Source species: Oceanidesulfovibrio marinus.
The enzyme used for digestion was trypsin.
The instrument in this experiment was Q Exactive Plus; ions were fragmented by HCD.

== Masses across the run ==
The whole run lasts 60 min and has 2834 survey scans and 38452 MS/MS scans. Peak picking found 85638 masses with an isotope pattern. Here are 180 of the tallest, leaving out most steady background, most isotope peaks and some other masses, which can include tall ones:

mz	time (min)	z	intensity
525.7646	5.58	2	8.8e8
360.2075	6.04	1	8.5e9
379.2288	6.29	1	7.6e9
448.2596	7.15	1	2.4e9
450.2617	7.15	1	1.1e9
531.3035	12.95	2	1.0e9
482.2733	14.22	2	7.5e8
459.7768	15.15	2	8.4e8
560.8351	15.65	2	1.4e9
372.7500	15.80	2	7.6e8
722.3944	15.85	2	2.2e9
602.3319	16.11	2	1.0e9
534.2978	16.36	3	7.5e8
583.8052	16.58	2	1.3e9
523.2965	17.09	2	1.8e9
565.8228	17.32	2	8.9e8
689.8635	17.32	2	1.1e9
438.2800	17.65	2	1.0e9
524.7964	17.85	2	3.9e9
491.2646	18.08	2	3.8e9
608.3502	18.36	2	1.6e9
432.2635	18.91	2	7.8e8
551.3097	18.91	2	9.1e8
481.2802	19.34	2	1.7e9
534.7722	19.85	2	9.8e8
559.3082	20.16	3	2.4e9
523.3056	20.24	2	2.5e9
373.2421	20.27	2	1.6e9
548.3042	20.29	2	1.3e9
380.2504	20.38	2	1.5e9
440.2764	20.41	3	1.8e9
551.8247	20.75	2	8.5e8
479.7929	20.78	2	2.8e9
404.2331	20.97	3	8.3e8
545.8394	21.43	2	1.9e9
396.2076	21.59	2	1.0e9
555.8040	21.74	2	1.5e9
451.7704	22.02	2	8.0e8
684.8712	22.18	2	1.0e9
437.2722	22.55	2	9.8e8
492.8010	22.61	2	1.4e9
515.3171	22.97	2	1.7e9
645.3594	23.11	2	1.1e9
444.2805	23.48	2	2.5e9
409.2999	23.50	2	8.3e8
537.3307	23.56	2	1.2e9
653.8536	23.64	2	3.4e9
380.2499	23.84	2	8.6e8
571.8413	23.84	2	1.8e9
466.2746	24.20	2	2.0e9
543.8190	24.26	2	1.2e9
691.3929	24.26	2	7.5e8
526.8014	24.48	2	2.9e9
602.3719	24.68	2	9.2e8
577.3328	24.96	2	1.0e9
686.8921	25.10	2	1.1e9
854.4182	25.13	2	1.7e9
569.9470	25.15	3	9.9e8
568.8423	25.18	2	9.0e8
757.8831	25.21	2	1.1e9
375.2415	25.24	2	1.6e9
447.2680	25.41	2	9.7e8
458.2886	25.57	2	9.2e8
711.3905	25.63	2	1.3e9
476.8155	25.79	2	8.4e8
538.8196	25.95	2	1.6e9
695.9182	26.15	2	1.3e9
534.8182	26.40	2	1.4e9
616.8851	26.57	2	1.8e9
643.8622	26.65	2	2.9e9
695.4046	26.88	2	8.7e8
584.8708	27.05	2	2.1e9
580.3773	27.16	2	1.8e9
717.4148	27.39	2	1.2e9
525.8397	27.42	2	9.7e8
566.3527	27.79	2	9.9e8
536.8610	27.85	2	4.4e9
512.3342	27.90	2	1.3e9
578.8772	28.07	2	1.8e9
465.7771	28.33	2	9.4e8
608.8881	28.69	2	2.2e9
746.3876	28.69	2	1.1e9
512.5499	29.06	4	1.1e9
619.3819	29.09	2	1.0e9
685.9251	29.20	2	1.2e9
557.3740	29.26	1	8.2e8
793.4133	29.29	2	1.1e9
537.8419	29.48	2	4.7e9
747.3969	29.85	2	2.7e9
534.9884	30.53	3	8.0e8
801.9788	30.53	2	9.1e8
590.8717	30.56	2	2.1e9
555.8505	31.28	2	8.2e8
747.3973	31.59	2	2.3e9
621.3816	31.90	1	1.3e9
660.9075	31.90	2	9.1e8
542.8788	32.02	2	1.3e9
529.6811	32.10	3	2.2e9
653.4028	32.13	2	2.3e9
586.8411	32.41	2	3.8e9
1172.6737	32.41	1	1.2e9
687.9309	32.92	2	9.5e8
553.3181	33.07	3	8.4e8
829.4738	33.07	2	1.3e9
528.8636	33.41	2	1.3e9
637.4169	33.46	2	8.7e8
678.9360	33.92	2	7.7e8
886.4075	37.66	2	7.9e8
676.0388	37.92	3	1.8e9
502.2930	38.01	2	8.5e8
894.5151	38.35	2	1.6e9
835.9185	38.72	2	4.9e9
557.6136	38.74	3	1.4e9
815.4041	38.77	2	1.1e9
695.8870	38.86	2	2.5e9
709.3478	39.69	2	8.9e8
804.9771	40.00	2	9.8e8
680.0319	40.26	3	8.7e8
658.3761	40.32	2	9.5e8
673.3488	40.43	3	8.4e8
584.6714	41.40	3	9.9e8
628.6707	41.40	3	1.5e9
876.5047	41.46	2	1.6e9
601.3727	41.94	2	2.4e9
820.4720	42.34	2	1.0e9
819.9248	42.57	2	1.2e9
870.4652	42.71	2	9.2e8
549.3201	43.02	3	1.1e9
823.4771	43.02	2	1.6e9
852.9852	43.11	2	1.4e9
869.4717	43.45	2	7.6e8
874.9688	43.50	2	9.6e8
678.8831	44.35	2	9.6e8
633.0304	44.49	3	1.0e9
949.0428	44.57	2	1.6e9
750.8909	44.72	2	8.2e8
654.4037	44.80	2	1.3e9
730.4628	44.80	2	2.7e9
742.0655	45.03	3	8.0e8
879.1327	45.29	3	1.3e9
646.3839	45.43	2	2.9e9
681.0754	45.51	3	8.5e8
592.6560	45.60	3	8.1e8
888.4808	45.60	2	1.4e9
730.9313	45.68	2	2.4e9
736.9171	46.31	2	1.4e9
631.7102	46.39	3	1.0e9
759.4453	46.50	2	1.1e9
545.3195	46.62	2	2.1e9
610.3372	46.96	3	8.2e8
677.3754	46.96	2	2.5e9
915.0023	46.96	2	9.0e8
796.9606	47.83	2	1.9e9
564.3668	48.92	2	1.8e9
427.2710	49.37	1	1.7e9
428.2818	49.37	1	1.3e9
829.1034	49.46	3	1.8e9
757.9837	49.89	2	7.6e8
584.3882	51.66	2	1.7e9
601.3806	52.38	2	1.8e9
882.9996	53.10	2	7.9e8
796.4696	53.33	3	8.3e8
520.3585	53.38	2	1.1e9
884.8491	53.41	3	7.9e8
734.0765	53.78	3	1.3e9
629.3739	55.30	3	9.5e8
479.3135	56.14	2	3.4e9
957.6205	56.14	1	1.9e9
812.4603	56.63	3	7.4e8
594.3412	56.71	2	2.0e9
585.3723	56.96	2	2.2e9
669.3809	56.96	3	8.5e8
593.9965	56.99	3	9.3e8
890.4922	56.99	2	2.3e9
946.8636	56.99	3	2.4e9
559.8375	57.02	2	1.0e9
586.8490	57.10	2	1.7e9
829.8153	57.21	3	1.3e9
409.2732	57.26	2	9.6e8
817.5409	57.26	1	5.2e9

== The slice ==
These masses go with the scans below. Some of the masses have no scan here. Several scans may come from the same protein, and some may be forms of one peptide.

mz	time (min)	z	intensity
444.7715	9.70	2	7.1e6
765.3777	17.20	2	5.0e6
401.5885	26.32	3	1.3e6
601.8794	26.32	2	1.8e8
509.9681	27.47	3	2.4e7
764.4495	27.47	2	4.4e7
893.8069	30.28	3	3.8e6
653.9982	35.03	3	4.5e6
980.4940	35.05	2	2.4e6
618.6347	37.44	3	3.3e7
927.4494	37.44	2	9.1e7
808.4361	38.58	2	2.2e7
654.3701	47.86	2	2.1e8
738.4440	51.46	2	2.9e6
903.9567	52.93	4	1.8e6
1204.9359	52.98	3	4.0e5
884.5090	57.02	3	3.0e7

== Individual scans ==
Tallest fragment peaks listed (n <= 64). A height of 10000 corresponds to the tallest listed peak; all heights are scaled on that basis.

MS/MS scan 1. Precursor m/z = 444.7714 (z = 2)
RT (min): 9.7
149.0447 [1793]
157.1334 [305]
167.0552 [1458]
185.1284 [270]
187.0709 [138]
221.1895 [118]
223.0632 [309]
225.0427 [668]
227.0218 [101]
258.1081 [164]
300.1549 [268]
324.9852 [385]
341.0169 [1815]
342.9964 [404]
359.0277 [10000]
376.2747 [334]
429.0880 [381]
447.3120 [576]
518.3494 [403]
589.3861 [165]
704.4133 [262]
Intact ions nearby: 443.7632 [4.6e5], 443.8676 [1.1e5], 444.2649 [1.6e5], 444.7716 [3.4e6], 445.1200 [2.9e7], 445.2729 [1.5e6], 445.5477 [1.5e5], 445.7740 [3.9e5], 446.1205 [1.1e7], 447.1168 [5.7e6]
Sequence: LADAAAK(tmt)
Conf.: highly likely, 90%
Source protein: ABC transporter ATP-binding protein (DQK91_16810, A0A6P1ZE91)
Fragment matches: y2 (447.3120), y3 (518.3494), y1 (376.2747), a2 (157.1334), b2 (185.1284), b3 (300.1549), y5 (704.4133), y4 (589.3861)

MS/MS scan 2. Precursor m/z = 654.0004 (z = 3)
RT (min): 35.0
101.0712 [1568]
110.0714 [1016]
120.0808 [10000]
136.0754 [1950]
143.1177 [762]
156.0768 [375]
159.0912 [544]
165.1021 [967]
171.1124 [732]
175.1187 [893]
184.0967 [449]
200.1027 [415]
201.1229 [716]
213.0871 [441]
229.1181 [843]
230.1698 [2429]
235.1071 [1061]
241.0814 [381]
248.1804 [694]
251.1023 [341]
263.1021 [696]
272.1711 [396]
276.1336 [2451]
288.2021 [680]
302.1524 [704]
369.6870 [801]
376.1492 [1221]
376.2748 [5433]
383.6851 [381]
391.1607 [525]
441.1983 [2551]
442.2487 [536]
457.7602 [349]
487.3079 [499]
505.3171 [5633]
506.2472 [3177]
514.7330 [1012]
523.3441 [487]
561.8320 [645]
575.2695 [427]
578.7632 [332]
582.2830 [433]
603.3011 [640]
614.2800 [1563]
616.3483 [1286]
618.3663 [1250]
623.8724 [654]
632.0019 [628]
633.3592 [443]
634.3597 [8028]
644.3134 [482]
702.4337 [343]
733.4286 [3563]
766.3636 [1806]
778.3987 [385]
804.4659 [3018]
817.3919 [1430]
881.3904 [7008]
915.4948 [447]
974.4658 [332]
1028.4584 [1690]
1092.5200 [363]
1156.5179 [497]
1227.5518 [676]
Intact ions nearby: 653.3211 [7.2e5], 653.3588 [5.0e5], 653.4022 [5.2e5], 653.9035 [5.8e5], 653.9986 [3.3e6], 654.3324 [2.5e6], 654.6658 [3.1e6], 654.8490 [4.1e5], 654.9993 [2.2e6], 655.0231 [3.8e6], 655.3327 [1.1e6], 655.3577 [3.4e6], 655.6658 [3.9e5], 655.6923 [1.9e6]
Sequence: (tmt)-M(ox)EPYDFQAVEEK(tmt)
Conf.: almost certain, 99%
Source protein: Leucine--tRNA ligase (leuS, A0ABX6NDF9)
Fragment matches: immonium F (120.0808), y3 (634.3597), b5 (881.3904), y2 (505.3171), y1 (376.2748), y4 (733.4286), b2 (506.2472), y5 (804.4659), int FQ (276.1336), whole tag (230.1698), immonium Y (136.0754), b4 (766.3636), b6 (1028.4584), immonium Q (101.0712), b5-CH4SO (817.3919), y3-H2O (616.3483), int PYD (376.1492), int DF-CO (235.1071), int VE (229.1181), int AV-CO (143.1177), int AV (171.1124), int VE-CO (201.1229), int DF (263.1021), b8 (1227.5518), b3 (603.3011), b2-CH4SO (442.2487), int DFQ (391.1607), y2-H2O (487.3079), b7 (1156.5179), y6-NH3 (915.4948), int QA (200.1027), b7-CH4SO (1092.5200), y6-H2O²⁺ (457.7602)

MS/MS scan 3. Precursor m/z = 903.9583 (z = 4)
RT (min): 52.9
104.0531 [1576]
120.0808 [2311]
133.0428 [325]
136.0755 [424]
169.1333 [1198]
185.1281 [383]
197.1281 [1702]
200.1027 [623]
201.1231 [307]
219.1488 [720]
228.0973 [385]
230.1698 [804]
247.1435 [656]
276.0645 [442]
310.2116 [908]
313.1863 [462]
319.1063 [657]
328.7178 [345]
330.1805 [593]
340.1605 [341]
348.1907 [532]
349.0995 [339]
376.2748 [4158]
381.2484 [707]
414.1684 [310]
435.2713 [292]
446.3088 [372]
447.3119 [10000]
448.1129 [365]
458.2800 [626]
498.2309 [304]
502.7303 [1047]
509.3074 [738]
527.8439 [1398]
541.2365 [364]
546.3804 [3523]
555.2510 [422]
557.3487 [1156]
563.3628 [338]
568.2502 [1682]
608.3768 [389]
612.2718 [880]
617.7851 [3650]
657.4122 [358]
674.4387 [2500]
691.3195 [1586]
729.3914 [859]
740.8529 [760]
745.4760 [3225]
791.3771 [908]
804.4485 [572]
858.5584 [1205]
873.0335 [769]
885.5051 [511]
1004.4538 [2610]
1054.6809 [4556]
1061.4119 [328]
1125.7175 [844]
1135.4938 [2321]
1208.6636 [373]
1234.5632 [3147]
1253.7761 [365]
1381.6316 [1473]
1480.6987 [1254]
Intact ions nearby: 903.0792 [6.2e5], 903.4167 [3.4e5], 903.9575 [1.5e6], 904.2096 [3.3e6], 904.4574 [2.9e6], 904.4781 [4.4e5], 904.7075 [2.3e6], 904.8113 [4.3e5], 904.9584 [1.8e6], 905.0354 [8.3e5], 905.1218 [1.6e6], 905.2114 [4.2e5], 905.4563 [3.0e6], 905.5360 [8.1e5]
Sequence: (tmt)-EVVGDC(cam)DMVFVTC(cam)GMGGGTGTGAAPVIAQVAK(tmt)
Conf.: almost certain, 99%
Source protein: Cell division protein FtsZ (ftsZ, A0A6P1ZMH0)
Fragment matches: y2 (447.3119), y8 (1054.6809), y1 (376.2748), y3 (546.3804), y5 (745.4760), b9 (1234.5632), b7 (1004.4538), y4 (674.4387), b8 (1135.4938), immonium F (120.0808), int PV (197.1281), immonium M (104.0531), b10 (1381.6316), y8²⁺ (527.8439), b11 (1480.6987), y6 (858.5584), int PV-CO (169.1333), b3 (557.3487), int PVI (310.2116), b5 (729.3914), y9 (1125.7175), whole tag (230.1698), int PVIAQ (509.3074), int VF-CO (219.1488), int APVI (381.2484), int TC(cam)G (319.1063), int VF (247.1435), b2 (458.2800), int AQ (200.1027), int FVT-H2O (330.1805), int FVT (348.1907), int IAQ (313.1863), int DC(cam) (276.0645), int PVIAQV (608.3768), int IA (185.1281), int GDC(cam)D (448.1129), y11 (1253.7761), y4-NH3 (657.4122), int C(cam)GM (349.0995), y9²⁺ (563.3628), immonium C(cam) (133.0428), int VT (201.1231)

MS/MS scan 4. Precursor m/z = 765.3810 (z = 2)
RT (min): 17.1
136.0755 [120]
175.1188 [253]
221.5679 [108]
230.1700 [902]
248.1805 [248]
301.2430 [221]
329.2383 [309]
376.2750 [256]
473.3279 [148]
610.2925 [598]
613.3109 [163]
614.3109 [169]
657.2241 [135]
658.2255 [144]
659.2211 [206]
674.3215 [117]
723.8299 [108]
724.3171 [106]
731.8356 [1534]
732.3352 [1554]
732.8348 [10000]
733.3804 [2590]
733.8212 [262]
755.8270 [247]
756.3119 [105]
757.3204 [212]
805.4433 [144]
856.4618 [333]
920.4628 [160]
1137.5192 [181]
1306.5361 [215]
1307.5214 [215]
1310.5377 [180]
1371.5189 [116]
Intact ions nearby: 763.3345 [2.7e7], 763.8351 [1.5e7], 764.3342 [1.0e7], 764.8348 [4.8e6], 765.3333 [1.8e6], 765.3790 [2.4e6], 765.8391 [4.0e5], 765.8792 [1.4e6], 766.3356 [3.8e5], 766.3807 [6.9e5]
Sequence: (tmt)-VTM(ox)VEDQGSYR
Conf.: highly likely, 90%
Source protein: ABC transporter ATP-binding protein (DQK91_16810, A0A6P1ZE91)
Fragment matches: parent-CH4SO²⁺ (733.3804), whole tag (230.1700), y5 (610.2925), b6-CH4SO (856.4618), b1 (329.2383), y1 (175.1188), a1 (301.2430), y10-CH4SO (1137.5192), b6 (920.4628), b5 (805.4433), immonium Y (136.0755)

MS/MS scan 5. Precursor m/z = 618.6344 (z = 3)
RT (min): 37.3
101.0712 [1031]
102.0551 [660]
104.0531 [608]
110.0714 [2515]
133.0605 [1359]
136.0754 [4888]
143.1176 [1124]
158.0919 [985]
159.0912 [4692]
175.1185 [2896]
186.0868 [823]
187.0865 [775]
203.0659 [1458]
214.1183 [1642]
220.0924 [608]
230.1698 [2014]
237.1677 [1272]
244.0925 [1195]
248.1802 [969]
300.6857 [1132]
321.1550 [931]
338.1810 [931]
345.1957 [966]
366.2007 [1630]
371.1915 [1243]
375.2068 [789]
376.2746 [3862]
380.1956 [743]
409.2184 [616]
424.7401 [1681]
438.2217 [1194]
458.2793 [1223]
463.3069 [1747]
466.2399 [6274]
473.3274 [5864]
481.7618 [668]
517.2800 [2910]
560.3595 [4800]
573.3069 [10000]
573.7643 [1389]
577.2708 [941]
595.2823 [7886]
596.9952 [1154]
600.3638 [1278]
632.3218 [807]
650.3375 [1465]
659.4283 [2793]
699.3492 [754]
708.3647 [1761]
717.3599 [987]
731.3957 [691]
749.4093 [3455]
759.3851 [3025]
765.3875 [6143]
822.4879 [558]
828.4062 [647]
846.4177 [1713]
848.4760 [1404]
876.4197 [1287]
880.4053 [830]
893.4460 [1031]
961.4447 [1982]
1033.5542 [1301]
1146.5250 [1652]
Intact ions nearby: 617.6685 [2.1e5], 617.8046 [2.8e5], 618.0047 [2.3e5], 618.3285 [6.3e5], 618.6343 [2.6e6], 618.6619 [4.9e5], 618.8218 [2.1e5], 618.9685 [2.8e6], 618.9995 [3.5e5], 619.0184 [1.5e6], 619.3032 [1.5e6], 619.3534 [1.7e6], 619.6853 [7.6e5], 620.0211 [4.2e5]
Sequence: (tmt)-DLDWSDQGIEGAYR
Conf.: almost certain, 99%
Source protein: Leucine--tRNA ligase (leuS, A0ABX6NDF9)
Fragment matches: b3 (573.3069), y5 (595.2823), y4 (466.2399), y7 (765.3875), immonium Y (136.0754), immonium W (159.0912), b4 (759.3851), y1 (175.1185), whole tag (230.1698), b6 (961.4447), y6 (708.3647), b5 (846.4177), b8 (1146.5250), int SD (203.0659), y8-NH3 (876.4197), int IEGA (371.1915), b2 (458.2793), int DQ (244.0925), y8-H2O²⁺ (438.2217), y8 (893.4460), immonium Q (101.0712), y1-NH3 (158.0919), b1 (345.1957), y5-H2O (577.2708), y2-NH3 (321.1550), y2 (338.1810), int QG (186.0868), a4 (731.3957), immonium E (102.0551), b5-H2O (828.4062), y3 (409.2184)
Probable second peptide in the scan: (tmt)-MSTTVVNAYVSPK(tmt)/3 at m/z 619.02, with y1 (376.2746), y2 (473.3274), y3 (560.3595), b4 (650.3375), y4 (659.4283), b5 (749.4093), y5 (822.4879), b6 (848.4760), b8 (1033.5542)

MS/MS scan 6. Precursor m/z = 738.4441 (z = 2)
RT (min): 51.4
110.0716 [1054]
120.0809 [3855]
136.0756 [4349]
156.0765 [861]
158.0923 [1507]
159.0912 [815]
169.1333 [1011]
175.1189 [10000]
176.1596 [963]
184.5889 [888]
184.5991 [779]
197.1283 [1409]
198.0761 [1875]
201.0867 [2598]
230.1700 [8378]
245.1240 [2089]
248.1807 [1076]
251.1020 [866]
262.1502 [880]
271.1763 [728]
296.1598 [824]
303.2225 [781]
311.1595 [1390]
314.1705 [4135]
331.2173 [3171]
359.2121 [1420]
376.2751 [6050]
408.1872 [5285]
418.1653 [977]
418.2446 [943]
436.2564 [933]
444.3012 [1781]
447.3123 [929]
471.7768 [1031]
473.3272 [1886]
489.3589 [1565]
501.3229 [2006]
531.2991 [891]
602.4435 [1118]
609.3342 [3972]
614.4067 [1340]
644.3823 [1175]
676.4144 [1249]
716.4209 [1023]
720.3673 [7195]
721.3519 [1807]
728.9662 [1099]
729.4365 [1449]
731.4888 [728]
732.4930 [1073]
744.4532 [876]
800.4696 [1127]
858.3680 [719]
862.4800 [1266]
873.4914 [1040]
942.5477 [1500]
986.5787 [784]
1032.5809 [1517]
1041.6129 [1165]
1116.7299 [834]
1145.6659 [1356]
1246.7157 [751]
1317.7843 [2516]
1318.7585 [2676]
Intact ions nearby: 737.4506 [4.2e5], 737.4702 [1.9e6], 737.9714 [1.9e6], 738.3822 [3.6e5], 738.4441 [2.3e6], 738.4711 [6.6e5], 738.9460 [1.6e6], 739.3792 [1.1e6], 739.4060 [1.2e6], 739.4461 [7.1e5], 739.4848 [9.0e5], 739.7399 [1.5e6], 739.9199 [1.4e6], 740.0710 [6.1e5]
Sequence: (tmt)-TLGLGEAAVFLR
Conf.: almost certain, 99%
Source protein: Molybdenum transport system permease (modB, A0A6P1ZJ66)
Fragment matches: y1 (175.1189), whole tag (230.1700), immonium F (120.0809), b1 (331.2173), b3 (501.3229), a3 (473.3272), b2 (444.3012), y10 (1032.5809), y1-NH3 (158.0923), b8 (942.5477), parent-H2O²⁺ (729.4365), y11 (1145.6659), b4 (614.4067), y8 (862.4800), y6 (676.4144), b9 (1041.6129), b6 (800.4696), y3-NH3 (418.2446), a1 (303.2225), y2-NH3 (271.1763)

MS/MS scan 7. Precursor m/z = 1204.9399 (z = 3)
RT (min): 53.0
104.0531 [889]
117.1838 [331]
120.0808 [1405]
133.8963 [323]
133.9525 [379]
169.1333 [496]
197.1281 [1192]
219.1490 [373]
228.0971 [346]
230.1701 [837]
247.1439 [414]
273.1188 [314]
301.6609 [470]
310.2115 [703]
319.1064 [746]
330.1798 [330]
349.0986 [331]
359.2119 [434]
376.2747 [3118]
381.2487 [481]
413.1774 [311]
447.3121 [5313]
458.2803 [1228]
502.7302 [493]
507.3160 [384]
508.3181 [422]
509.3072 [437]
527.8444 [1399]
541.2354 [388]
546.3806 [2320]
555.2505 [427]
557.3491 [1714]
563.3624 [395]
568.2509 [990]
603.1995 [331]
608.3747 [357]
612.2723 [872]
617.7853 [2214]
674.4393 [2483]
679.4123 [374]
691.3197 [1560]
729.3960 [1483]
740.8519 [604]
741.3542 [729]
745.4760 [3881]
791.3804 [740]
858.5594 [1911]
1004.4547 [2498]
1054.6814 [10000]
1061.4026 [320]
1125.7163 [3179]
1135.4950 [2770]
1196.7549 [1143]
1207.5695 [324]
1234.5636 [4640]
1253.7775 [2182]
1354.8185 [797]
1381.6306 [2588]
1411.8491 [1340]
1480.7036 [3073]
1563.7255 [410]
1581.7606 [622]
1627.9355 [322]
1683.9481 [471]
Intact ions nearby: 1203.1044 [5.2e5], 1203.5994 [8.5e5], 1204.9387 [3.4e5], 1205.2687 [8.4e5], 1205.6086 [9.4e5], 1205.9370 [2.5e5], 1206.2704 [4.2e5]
The same neutral mass as scan 3, in a different charge state and at about the same time. The peaks in common include scan 3's y4, y5, y6, y8, y8²⁺, y9, y9²⁺ and y11.
Sequence: (tmt)-EVVGDC(cam)DMVFVTC(cam)GMGGGTGTGAAPVIAQVAK(tmt)
Conf.: almost certain, 99%
Source protein: Cell division protein FtsZ (ftsZ, A0A6P1ZMH0)
Fragment matches: y8 (1054.6814), y2 (447.3121), b9 (1234.5636), y5 (745.4760), y9 (1125.7163), y1 (376.2747), b11 (1480.7036), b8 (1135.4950), b10 (1381.6306), b7 (1004.4547), y4 (674.4393), y3 (546.3806), y11 (1253.7775), y6 (858.5594), b3 (557.3491), b5 (729.3960), immonium F (120.0808), y8²⁺ (527.8444), y13 (1411.8491), b2 (458.2803), int PV (197.1281), y10 (1196.7549), immonium M (104.0531), whole tag (230.1701), y12 (1354.8185), int TC(cam)G (319.1064), int PVI (310.2115), b12 (1581.7606), int PV-CO (169.1333), int APVI (381.2487), y17 (1683.9481), int PVIAQ (509.3072), b1 (359.2119), int VF (247.1439), b12-H2O (1563.7255), y9²⁺ (563.3624), int VF-CO (219.1490), int PVIAQV (608.3747), int C(cam)GM (349.0986), int GGGT (273.1188)

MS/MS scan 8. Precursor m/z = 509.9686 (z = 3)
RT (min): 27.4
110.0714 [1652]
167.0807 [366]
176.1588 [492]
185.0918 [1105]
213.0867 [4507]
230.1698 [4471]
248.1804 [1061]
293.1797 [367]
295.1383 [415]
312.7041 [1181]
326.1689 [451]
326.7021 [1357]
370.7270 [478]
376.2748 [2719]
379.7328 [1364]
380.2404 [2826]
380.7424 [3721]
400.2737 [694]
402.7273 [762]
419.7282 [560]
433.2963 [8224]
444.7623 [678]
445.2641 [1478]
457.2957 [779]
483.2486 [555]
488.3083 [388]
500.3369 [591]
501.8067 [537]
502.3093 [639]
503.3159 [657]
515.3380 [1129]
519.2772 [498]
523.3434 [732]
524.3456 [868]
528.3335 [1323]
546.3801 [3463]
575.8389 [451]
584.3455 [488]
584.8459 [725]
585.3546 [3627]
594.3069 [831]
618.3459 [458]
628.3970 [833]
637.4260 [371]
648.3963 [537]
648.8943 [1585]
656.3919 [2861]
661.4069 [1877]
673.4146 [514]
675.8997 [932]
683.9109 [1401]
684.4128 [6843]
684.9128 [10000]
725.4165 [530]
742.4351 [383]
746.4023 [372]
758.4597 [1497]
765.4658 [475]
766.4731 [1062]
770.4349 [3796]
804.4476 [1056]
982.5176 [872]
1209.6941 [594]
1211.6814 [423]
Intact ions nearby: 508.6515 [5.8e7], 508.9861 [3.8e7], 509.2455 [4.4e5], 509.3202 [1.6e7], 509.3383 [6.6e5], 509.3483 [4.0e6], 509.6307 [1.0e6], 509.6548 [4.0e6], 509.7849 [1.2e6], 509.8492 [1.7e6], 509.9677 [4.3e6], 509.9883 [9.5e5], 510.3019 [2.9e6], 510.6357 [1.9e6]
Sequence: (tmt)-GLGAGANPDIGK(tmt)
Conf.: almost certain, 99%
Source protein: Cell division protein FtsZ (ftsZ, A0A6P1ZMH0)
Fragment matches: y2 (433.2963), whole tag (230.1698), b7 (770.4349), b5 (585.3546), y3 (546.3801), b6 (656.3919), y1 (376.2748), y4 (661.4069), y5 (758.4597), y5²⁺ (379.7328), b4 (528.3335), b9 (982.5176), a6 (628.3970), b3 (457.2957), b2 (400.2737), a4 (500.3369), y5-H2O²⁺ (370.7270), int PDI (326.1689), a7 (742.4351)

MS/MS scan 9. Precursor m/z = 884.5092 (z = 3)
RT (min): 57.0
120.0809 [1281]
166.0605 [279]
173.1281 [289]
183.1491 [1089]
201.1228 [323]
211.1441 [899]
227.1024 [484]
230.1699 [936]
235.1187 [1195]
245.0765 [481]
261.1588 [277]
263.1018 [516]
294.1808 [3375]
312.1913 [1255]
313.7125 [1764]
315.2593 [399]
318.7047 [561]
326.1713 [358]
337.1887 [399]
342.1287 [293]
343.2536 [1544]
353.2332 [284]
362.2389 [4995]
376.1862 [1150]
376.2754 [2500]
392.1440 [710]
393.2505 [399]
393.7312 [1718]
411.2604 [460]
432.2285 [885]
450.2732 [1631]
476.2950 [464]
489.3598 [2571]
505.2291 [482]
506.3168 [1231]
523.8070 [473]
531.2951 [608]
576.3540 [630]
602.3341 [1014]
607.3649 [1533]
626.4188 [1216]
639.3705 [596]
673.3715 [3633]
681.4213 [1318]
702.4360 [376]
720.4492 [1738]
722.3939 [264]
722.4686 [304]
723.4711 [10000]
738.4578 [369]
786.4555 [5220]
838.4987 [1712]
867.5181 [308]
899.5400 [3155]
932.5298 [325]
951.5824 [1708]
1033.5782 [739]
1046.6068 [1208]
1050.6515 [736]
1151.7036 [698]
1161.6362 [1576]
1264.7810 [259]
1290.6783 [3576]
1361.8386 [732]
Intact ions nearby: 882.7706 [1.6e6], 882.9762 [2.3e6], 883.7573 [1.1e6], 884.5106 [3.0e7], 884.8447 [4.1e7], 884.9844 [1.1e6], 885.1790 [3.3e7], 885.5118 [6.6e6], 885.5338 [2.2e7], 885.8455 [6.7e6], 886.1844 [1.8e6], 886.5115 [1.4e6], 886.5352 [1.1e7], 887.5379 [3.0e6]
Sequence: (tmt)-SDVAAILFDEPLTVIDPHLK(tmt)
Conf.: almost certain, 99%
Source protein: ABC transporter ATP-binding protein (DQK91_16810, A0A6P1ZE91)
Fragment matches: y4 (723.4711), b6 (786.4555), y4²⁺ (362.2389), b5 (673.3715), b10 (1290.6783), int PLT-H2O (294.1808), b7 (899.5400), y2 (489.3598), y1 (376.2754), y3²⁺ (313.7125), y5 (838.4987), y6 (951.5824), b9 (1161.6362), y10²⁺ (681.4213), immonium F (120.0809), int PLT (312.1913), y3 (626.4188), b8 (1046.6068), int PH (235.1187), int LFD (376.1862), int PL-CO (183.1491), b4 (602.3341), whole tag (230.1699), int PL (211.1441), b2 (432.2285), y7 (1050.6515), y10 (1361.8386), int FDE (392.1440), y8 (1151.7036), y8²⁺ (576.3540), b3 (531.2951), int PLTVID (639.3705), int FD (263.1018), int EP (227.1024), int LFDE (505.2291), int DE (245.0765), y6²⁺ (476.2950), int PLTV (411.2604), int IDP (326.1713), int TV (201.1228), int DEP (342.1287), int TV-CO (173.1281), int LF (261.1588), y9 (1264.7810)

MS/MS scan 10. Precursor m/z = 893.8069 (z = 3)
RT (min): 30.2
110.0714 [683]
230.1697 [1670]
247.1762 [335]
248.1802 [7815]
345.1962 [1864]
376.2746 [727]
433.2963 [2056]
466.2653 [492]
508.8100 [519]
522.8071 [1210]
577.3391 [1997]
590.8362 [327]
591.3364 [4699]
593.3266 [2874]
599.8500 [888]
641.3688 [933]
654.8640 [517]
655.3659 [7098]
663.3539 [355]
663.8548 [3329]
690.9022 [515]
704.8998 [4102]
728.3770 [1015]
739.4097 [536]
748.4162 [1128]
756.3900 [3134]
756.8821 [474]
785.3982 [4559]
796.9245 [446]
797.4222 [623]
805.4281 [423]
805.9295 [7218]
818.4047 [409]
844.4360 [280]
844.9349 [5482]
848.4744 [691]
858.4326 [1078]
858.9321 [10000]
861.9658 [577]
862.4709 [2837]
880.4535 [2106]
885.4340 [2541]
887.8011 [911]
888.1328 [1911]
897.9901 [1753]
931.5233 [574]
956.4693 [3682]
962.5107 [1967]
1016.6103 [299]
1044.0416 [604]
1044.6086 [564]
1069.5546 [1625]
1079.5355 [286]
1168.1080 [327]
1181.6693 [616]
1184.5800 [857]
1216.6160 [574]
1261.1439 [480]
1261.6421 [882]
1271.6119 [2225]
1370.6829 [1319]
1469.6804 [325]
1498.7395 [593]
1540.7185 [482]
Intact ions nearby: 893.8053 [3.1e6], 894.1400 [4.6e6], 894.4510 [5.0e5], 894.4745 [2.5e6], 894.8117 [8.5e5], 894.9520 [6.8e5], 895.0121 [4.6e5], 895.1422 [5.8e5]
Sequence: none found

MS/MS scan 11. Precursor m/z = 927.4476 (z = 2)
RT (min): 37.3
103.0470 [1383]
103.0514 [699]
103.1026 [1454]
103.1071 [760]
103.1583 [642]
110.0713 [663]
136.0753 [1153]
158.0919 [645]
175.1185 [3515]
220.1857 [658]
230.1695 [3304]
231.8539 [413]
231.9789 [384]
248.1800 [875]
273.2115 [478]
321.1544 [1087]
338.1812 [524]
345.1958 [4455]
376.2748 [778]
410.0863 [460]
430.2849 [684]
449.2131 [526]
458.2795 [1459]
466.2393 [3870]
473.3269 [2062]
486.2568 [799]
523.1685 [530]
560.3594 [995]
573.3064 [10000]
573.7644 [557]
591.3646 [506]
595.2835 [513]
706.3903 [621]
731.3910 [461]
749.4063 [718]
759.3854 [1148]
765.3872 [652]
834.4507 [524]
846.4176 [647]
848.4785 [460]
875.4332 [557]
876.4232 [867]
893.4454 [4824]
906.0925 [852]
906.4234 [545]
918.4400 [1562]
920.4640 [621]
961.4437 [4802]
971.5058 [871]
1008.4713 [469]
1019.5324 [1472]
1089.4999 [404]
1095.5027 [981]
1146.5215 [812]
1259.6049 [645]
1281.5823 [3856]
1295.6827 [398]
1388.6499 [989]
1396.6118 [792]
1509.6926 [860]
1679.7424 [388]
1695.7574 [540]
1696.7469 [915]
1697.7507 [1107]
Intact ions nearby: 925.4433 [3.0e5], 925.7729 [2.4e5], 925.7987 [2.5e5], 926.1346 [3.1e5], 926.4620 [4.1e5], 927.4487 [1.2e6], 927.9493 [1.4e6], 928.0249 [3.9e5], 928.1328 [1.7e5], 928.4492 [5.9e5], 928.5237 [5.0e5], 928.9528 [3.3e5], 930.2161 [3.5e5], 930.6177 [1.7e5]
The same neutral mass as scan 5, at another charge and at about the same time. Recurring here: that scan's b6, b8, y1, y2, y4, y5, y7 and y8.
Sequence: (tmt)-DLDWSDQGIEGAYR
Conf.: almost certain, 99%
Source protein: Leucine--tRNA ligase (leuS, A0ABX6NDF9)
Fragment matches: b3 (573.3064), y8 (893.4454), b6 (961.4437), b1 (345.1958), y4 (466.2393), y11 (1281.5823), y1 (175.1185), whole tag (230.1695), parent-H2O²⁺ (918.4400), b2 (458.2795), immonium Y (136.0753), b4 (759.3854), y2-NH3 (321.1544), b10 (1388.6499), y10 (1095.5027), y8-NH3 (876.4232), y13 (1509.6926), b8 (1146.5215), y12 (1396.6118), a2 (430.2849), y7 (765.3872), b5 (846.4176), y1-NH3 (158.0919), b9 (1259.6049), y8-H2O (875.4332), y4-NH3 (449.2131), y2 (338.1812), y5 (595.2835), y9 (1008.4713), a4 (731.3910), b7 (1089.4999)

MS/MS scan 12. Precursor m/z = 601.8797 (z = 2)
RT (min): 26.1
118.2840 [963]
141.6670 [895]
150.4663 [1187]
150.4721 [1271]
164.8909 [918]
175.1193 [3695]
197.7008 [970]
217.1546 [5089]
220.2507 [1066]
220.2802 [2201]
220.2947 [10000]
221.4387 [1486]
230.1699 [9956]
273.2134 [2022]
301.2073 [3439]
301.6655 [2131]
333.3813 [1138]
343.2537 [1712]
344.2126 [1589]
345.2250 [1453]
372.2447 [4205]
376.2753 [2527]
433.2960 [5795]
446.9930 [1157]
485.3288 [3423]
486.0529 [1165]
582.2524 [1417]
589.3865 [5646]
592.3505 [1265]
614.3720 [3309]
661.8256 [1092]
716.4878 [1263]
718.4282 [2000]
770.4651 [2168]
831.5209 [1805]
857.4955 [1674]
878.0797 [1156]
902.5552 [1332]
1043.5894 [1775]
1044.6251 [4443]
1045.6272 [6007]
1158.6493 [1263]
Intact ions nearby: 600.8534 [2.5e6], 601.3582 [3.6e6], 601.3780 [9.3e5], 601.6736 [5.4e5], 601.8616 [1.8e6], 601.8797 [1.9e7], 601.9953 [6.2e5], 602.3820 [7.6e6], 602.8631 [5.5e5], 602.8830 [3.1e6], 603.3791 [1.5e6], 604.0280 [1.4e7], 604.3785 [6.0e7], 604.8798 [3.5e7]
Sequence: (tmt)-AALEGVGK(tmt)
Conf.: almost certain, 99%
Source protein: Molybdenum transport system permease (modB, A0A6P1ZJ66)
Fragment matches: whole tag (230.1699), y2 (433.2960), y4 (589.3865), b2 (372.2447), b1 (301.2073), b3 (485.3288), b4 (614.3720), y1 (376.2753), b6 (770.4651), a1 (273.2134), y5 (718.4282), y6 (831.5209), y7 (902.5552)

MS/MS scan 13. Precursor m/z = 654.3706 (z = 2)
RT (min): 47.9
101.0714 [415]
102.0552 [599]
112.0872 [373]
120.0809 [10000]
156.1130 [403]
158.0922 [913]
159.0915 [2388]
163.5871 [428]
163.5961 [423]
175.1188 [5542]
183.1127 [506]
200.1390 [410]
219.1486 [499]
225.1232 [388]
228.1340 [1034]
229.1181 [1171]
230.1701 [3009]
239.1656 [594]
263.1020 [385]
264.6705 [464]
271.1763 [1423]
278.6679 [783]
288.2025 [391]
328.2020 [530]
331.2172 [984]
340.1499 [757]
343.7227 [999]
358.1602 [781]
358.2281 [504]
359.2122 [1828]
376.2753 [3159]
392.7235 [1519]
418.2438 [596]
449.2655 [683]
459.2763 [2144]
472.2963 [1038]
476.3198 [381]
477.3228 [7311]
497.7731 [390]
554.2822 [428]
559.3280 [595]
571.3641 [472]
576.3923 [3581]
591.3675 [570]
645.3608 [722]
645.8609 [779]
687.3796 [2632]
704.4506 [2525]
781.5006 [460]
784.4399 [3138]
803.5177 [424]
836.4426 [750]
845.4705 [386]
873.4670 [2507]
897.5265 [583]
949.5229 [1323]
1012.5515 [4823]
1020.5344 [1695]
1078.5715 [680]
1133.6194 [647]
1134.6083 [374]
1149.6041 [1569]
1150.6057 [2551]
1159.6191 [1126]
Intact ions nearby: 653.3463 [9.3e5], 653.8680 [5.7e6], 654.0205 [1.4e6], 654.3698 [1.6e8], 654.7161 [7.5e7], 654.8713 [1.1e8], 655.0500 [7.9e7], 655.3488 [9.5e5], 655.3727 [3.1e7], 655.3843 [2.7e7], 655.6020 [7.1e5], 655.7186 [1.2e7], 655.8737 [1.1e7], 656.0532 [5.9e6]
Sequence: (tmt)-ELSQWFLR
Conf.: almost certain, 99%
Source protein: Leucine--tRNA ligase (leuS, A0ABX6NDF9)
Fragment matches: immonium F (120.0809), y1 (175.1188), whole tag (230.1701), b5 (873.4670), immonium W (159.0915), b1 (359.2122), b6 (1020.5344), y2-NH3 (271.1763), y7 (949.5229), b2 (472.2963), a1 (331.2172), y1-NH3 (158.0922), parent-NH3²⁺ (645.8609), y6 (836.4426), parent-H2O²⁺ (645.3608), b7 (1133.6194), immonium E (102.0552), y3-NH3 (418.2438), b3 (559.3280), immonium Q (101.0714), y2 (288.2025), a5 (845.4705), immonium R-NH3 (112.0872)
Probable second peptide in the scan: (tmt)-QTPVELDFVQVTK(tmt)/3 at m/z 654.72, with y1 (376.2753), b2 (459.2763), y2 (477.3228), y3 (576.3923), y4 (704.4506), b5 (784.4399), y5 (803.5177), b6 (897.5265), b7 (1012.5515), b8 (1159.6191)

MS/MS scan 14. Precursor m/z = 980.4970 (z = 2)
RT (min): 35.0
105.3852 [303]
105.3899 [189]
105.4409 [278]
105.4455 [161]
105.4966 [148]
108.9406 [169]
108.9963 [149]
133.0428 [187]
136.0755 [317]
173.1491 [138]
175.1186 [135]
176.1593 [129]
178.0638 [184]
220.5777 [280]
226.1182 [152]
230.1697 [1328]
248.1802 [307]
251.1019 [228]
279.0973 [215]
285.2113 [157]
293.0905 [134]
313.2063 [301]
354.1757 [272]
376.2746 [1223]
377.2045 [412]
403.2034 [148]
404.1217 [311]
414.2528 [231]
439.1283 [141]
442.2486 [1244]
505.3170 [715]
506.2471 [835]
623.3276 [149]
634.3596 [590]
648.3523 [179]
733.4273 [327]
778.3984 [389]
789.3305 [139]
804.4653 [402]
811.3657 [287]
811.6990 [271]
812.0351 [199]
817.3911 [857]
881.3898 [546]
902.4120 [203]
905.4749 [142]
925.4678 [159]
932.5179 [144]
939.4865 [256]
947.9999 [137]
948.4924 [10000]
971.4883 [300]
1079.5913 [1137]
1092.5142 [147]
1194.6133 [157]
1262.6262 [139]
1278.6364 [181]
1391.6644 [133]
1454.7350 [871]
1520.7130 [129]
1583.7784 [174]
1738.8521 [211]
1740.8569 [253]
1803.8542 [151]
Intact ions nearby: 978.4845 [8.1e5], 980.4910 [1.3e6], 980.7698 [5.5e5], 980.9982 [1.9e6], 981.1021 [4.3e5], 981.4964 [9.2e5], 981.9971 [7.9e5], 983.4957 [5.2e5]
The same neutral mass as scan 2, at another charge and at about the same time. The peaks in common include scan 2's b2, b5, y1, y2, y3, y4 and y5.
Sequence: (tmt)-M(ox)EPYDFQAVEEK(tmt)
Conf.: almost certain, 99%
Source protein: Leucine--tRNA ligase (leuS, A0ABX6NDF9)
Fragment matches: parent-CH4SO²⁺ (948.4924), whole tag (230.1697), b2-CH4SO (442.2486), y1 (376.2746), y7 (1079.5913), y10 (1454.7350), b5-CH4SO (817.3911), b2 (506.2471), y2 (505.3170), y3 (634.3596), b5 (881.3898), b1 (377.2045), y5 (804.4653), y4 (733.4273), immonium Y (136.0755), parent-H2O²⁺ (971.4883), y11 (1583.7784), y8 (1194.6133), b7-CH4SO (1092.5142), y6 (932.5179), b9-CH4SO (1262.6262), b10-CH4SO (1391.6644), b11-CH4SO (1520.7130)

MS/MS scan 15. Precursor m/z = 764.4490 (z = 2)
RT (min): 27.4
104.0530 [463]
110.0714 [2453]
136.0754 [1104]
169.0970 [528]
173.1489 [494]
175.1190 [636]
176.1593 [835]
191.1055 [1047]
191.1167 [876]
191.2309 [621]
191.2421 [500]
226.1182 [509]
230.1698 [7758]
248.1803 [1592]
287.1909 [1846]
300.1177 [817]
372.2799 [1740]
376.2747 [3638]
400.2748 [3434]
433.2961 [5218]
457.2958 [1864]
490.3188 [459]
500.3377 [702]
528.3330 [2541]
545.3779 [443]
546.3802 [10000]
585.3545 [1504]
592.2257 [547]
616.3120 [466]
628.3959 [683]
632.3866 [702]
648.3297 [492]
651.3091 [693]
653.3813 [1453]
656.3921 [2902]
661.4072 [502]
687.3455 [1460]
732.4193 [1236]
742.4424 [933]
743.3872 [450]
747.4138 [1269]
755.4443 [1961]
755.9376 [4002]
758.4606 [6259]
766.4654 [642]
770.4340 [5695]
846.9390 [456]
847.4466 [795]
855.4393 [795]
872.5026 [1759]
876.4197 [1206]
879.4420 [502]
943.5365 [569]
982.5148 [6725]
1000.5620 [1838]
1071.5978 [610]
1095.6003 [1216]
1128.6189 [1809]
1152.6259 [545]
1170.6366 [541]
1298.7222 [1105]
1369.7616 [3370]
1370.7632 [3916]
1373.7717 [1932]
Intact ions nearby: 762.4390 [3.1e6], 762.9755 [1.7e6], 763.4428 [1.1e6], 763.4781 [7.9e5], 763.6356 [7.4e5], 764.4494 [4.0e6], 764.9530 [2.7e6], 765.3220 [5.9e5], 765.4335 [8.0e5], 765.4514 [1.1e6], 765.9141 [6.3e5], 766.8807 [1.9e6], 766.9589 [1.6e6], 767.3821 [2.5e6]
Same neutral mass as scan 8, in a different charge state and at about the same time. The peaks in common include that scan's b6, b7, b9, y1, y2, y3, y4 and y5.
Sequence: (tmt)-GLGAGANPDIGK(tmt)
Conf.: almost certain, 99%
Source protein: Cell division protein FtsZ (ftsZ, A0A6P1ZMH0)
Fragment matches: y3 (546.3802), whole tag (230.1698), b9 (982.5148), y5 (758.4606), b7 (770.4340), y2 (433.2961), parent-NH3²⁺ (755.9376), y1 (376.2747), b2 (400.2748), b6 (656.3921), b4 (528.3330), parent-H2O²⁺ (755.4443), b3 (457.2958), b1 (287.1909), y8 (1000.5620), y10 (1128.6189), y6 (872.5026), a2 (372.2799), b5 (585.3545), b10 (1095.6003), a7 (742.4424), a4 (500.3377), a6 (628.3959), y9 (1071.5978), y7 (943.5365), b11 (1152.6259), y4 (661.4072)

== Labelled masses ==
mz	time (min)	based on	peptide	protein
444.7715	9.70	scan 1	LADAAAK(tmt)	ABC transporter ATP-binding protein (A0A6P1ZE91)
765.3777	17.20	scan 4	(tmt)-VTM(ox)VEDQGSYR	ABC transporter ATP-binding protein (A0A6P1ZE91)
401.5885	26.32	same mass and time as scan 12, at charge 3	(tmt)-AALEGVGK(tmt)	modB
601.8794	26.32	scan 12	(tmt)-AALEGVGK(tmt)	modB
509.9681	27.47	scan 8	(tmt)-GLGAGANPDIGK(tmt)	ftsZ
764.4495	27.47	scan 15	(tmt)-GLGAGANPDIGK(tmt)	ftsZ
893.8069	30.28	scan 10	unassigned	-
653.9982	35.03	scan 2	(tmt)-M(ox)EPYDFQAVEEK(tmt)	leuS
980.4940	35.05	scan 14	(tmt)-M(ox)EPYDFQAVEEK(tmt)	leuS
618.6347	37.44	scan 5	(tmt)-DLDWSDQGIEGAYR	leuS
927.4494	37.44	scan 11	(tmt)-DLDWSDQGIEGAYR	leuS
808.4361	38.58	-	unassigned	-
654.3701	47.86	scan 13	(tmt)-ELSQWFLR	leuS
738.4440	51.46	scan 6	(tmt)-TLGLGEAAVFLR	modB
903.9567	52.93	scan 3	(tmt)-EVVGDC(cam)DMVFVTC(cam)GMGGGTGTGAAPVIAQVAK(tmt)	ftsZ
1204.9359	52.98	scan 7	(tmt)-EVVGDC(cam)DMVFVTC(cam)GMGGGTGTGAAPVIAQVAK(tmt)	ftsZ
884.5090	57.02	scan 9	(tmt)-SDVAAILFDEPLTVIDPHLK(tmt)	ABC transporter ATP-binding protein (A0A6P1ZE91)

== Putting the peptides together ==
- Scans 1, 4 and 9: 3 peptides of ABC transporter ATP-binding protein (DQK91_16810, A0A6P1ZE91). These scans cover residues 157-176, 271-277 and 306-316 of its 363 residues.
- Scans 2, 5, 11, 13 and 14: 3 peptides of Leucine--tRNA ligase (leuS, A0ABX6NDF9). These scans cover residues 1-12, 186-193 and 619-632 of its 836 residues.
- Scans 3, 7, 8 and 15: 2 peptides of Cell division protein FtsZ (ftsZ, A0A6P1ZMH0). These scans cover residues 68-79 and 91-122 of its 434 residues.
- Scans 6 and 12: 2 peptides of Molybdenum transport system permease (modB, A0A6P1ZJ66). These scans cover residues 118-125 and 133-144 of its 228 residues.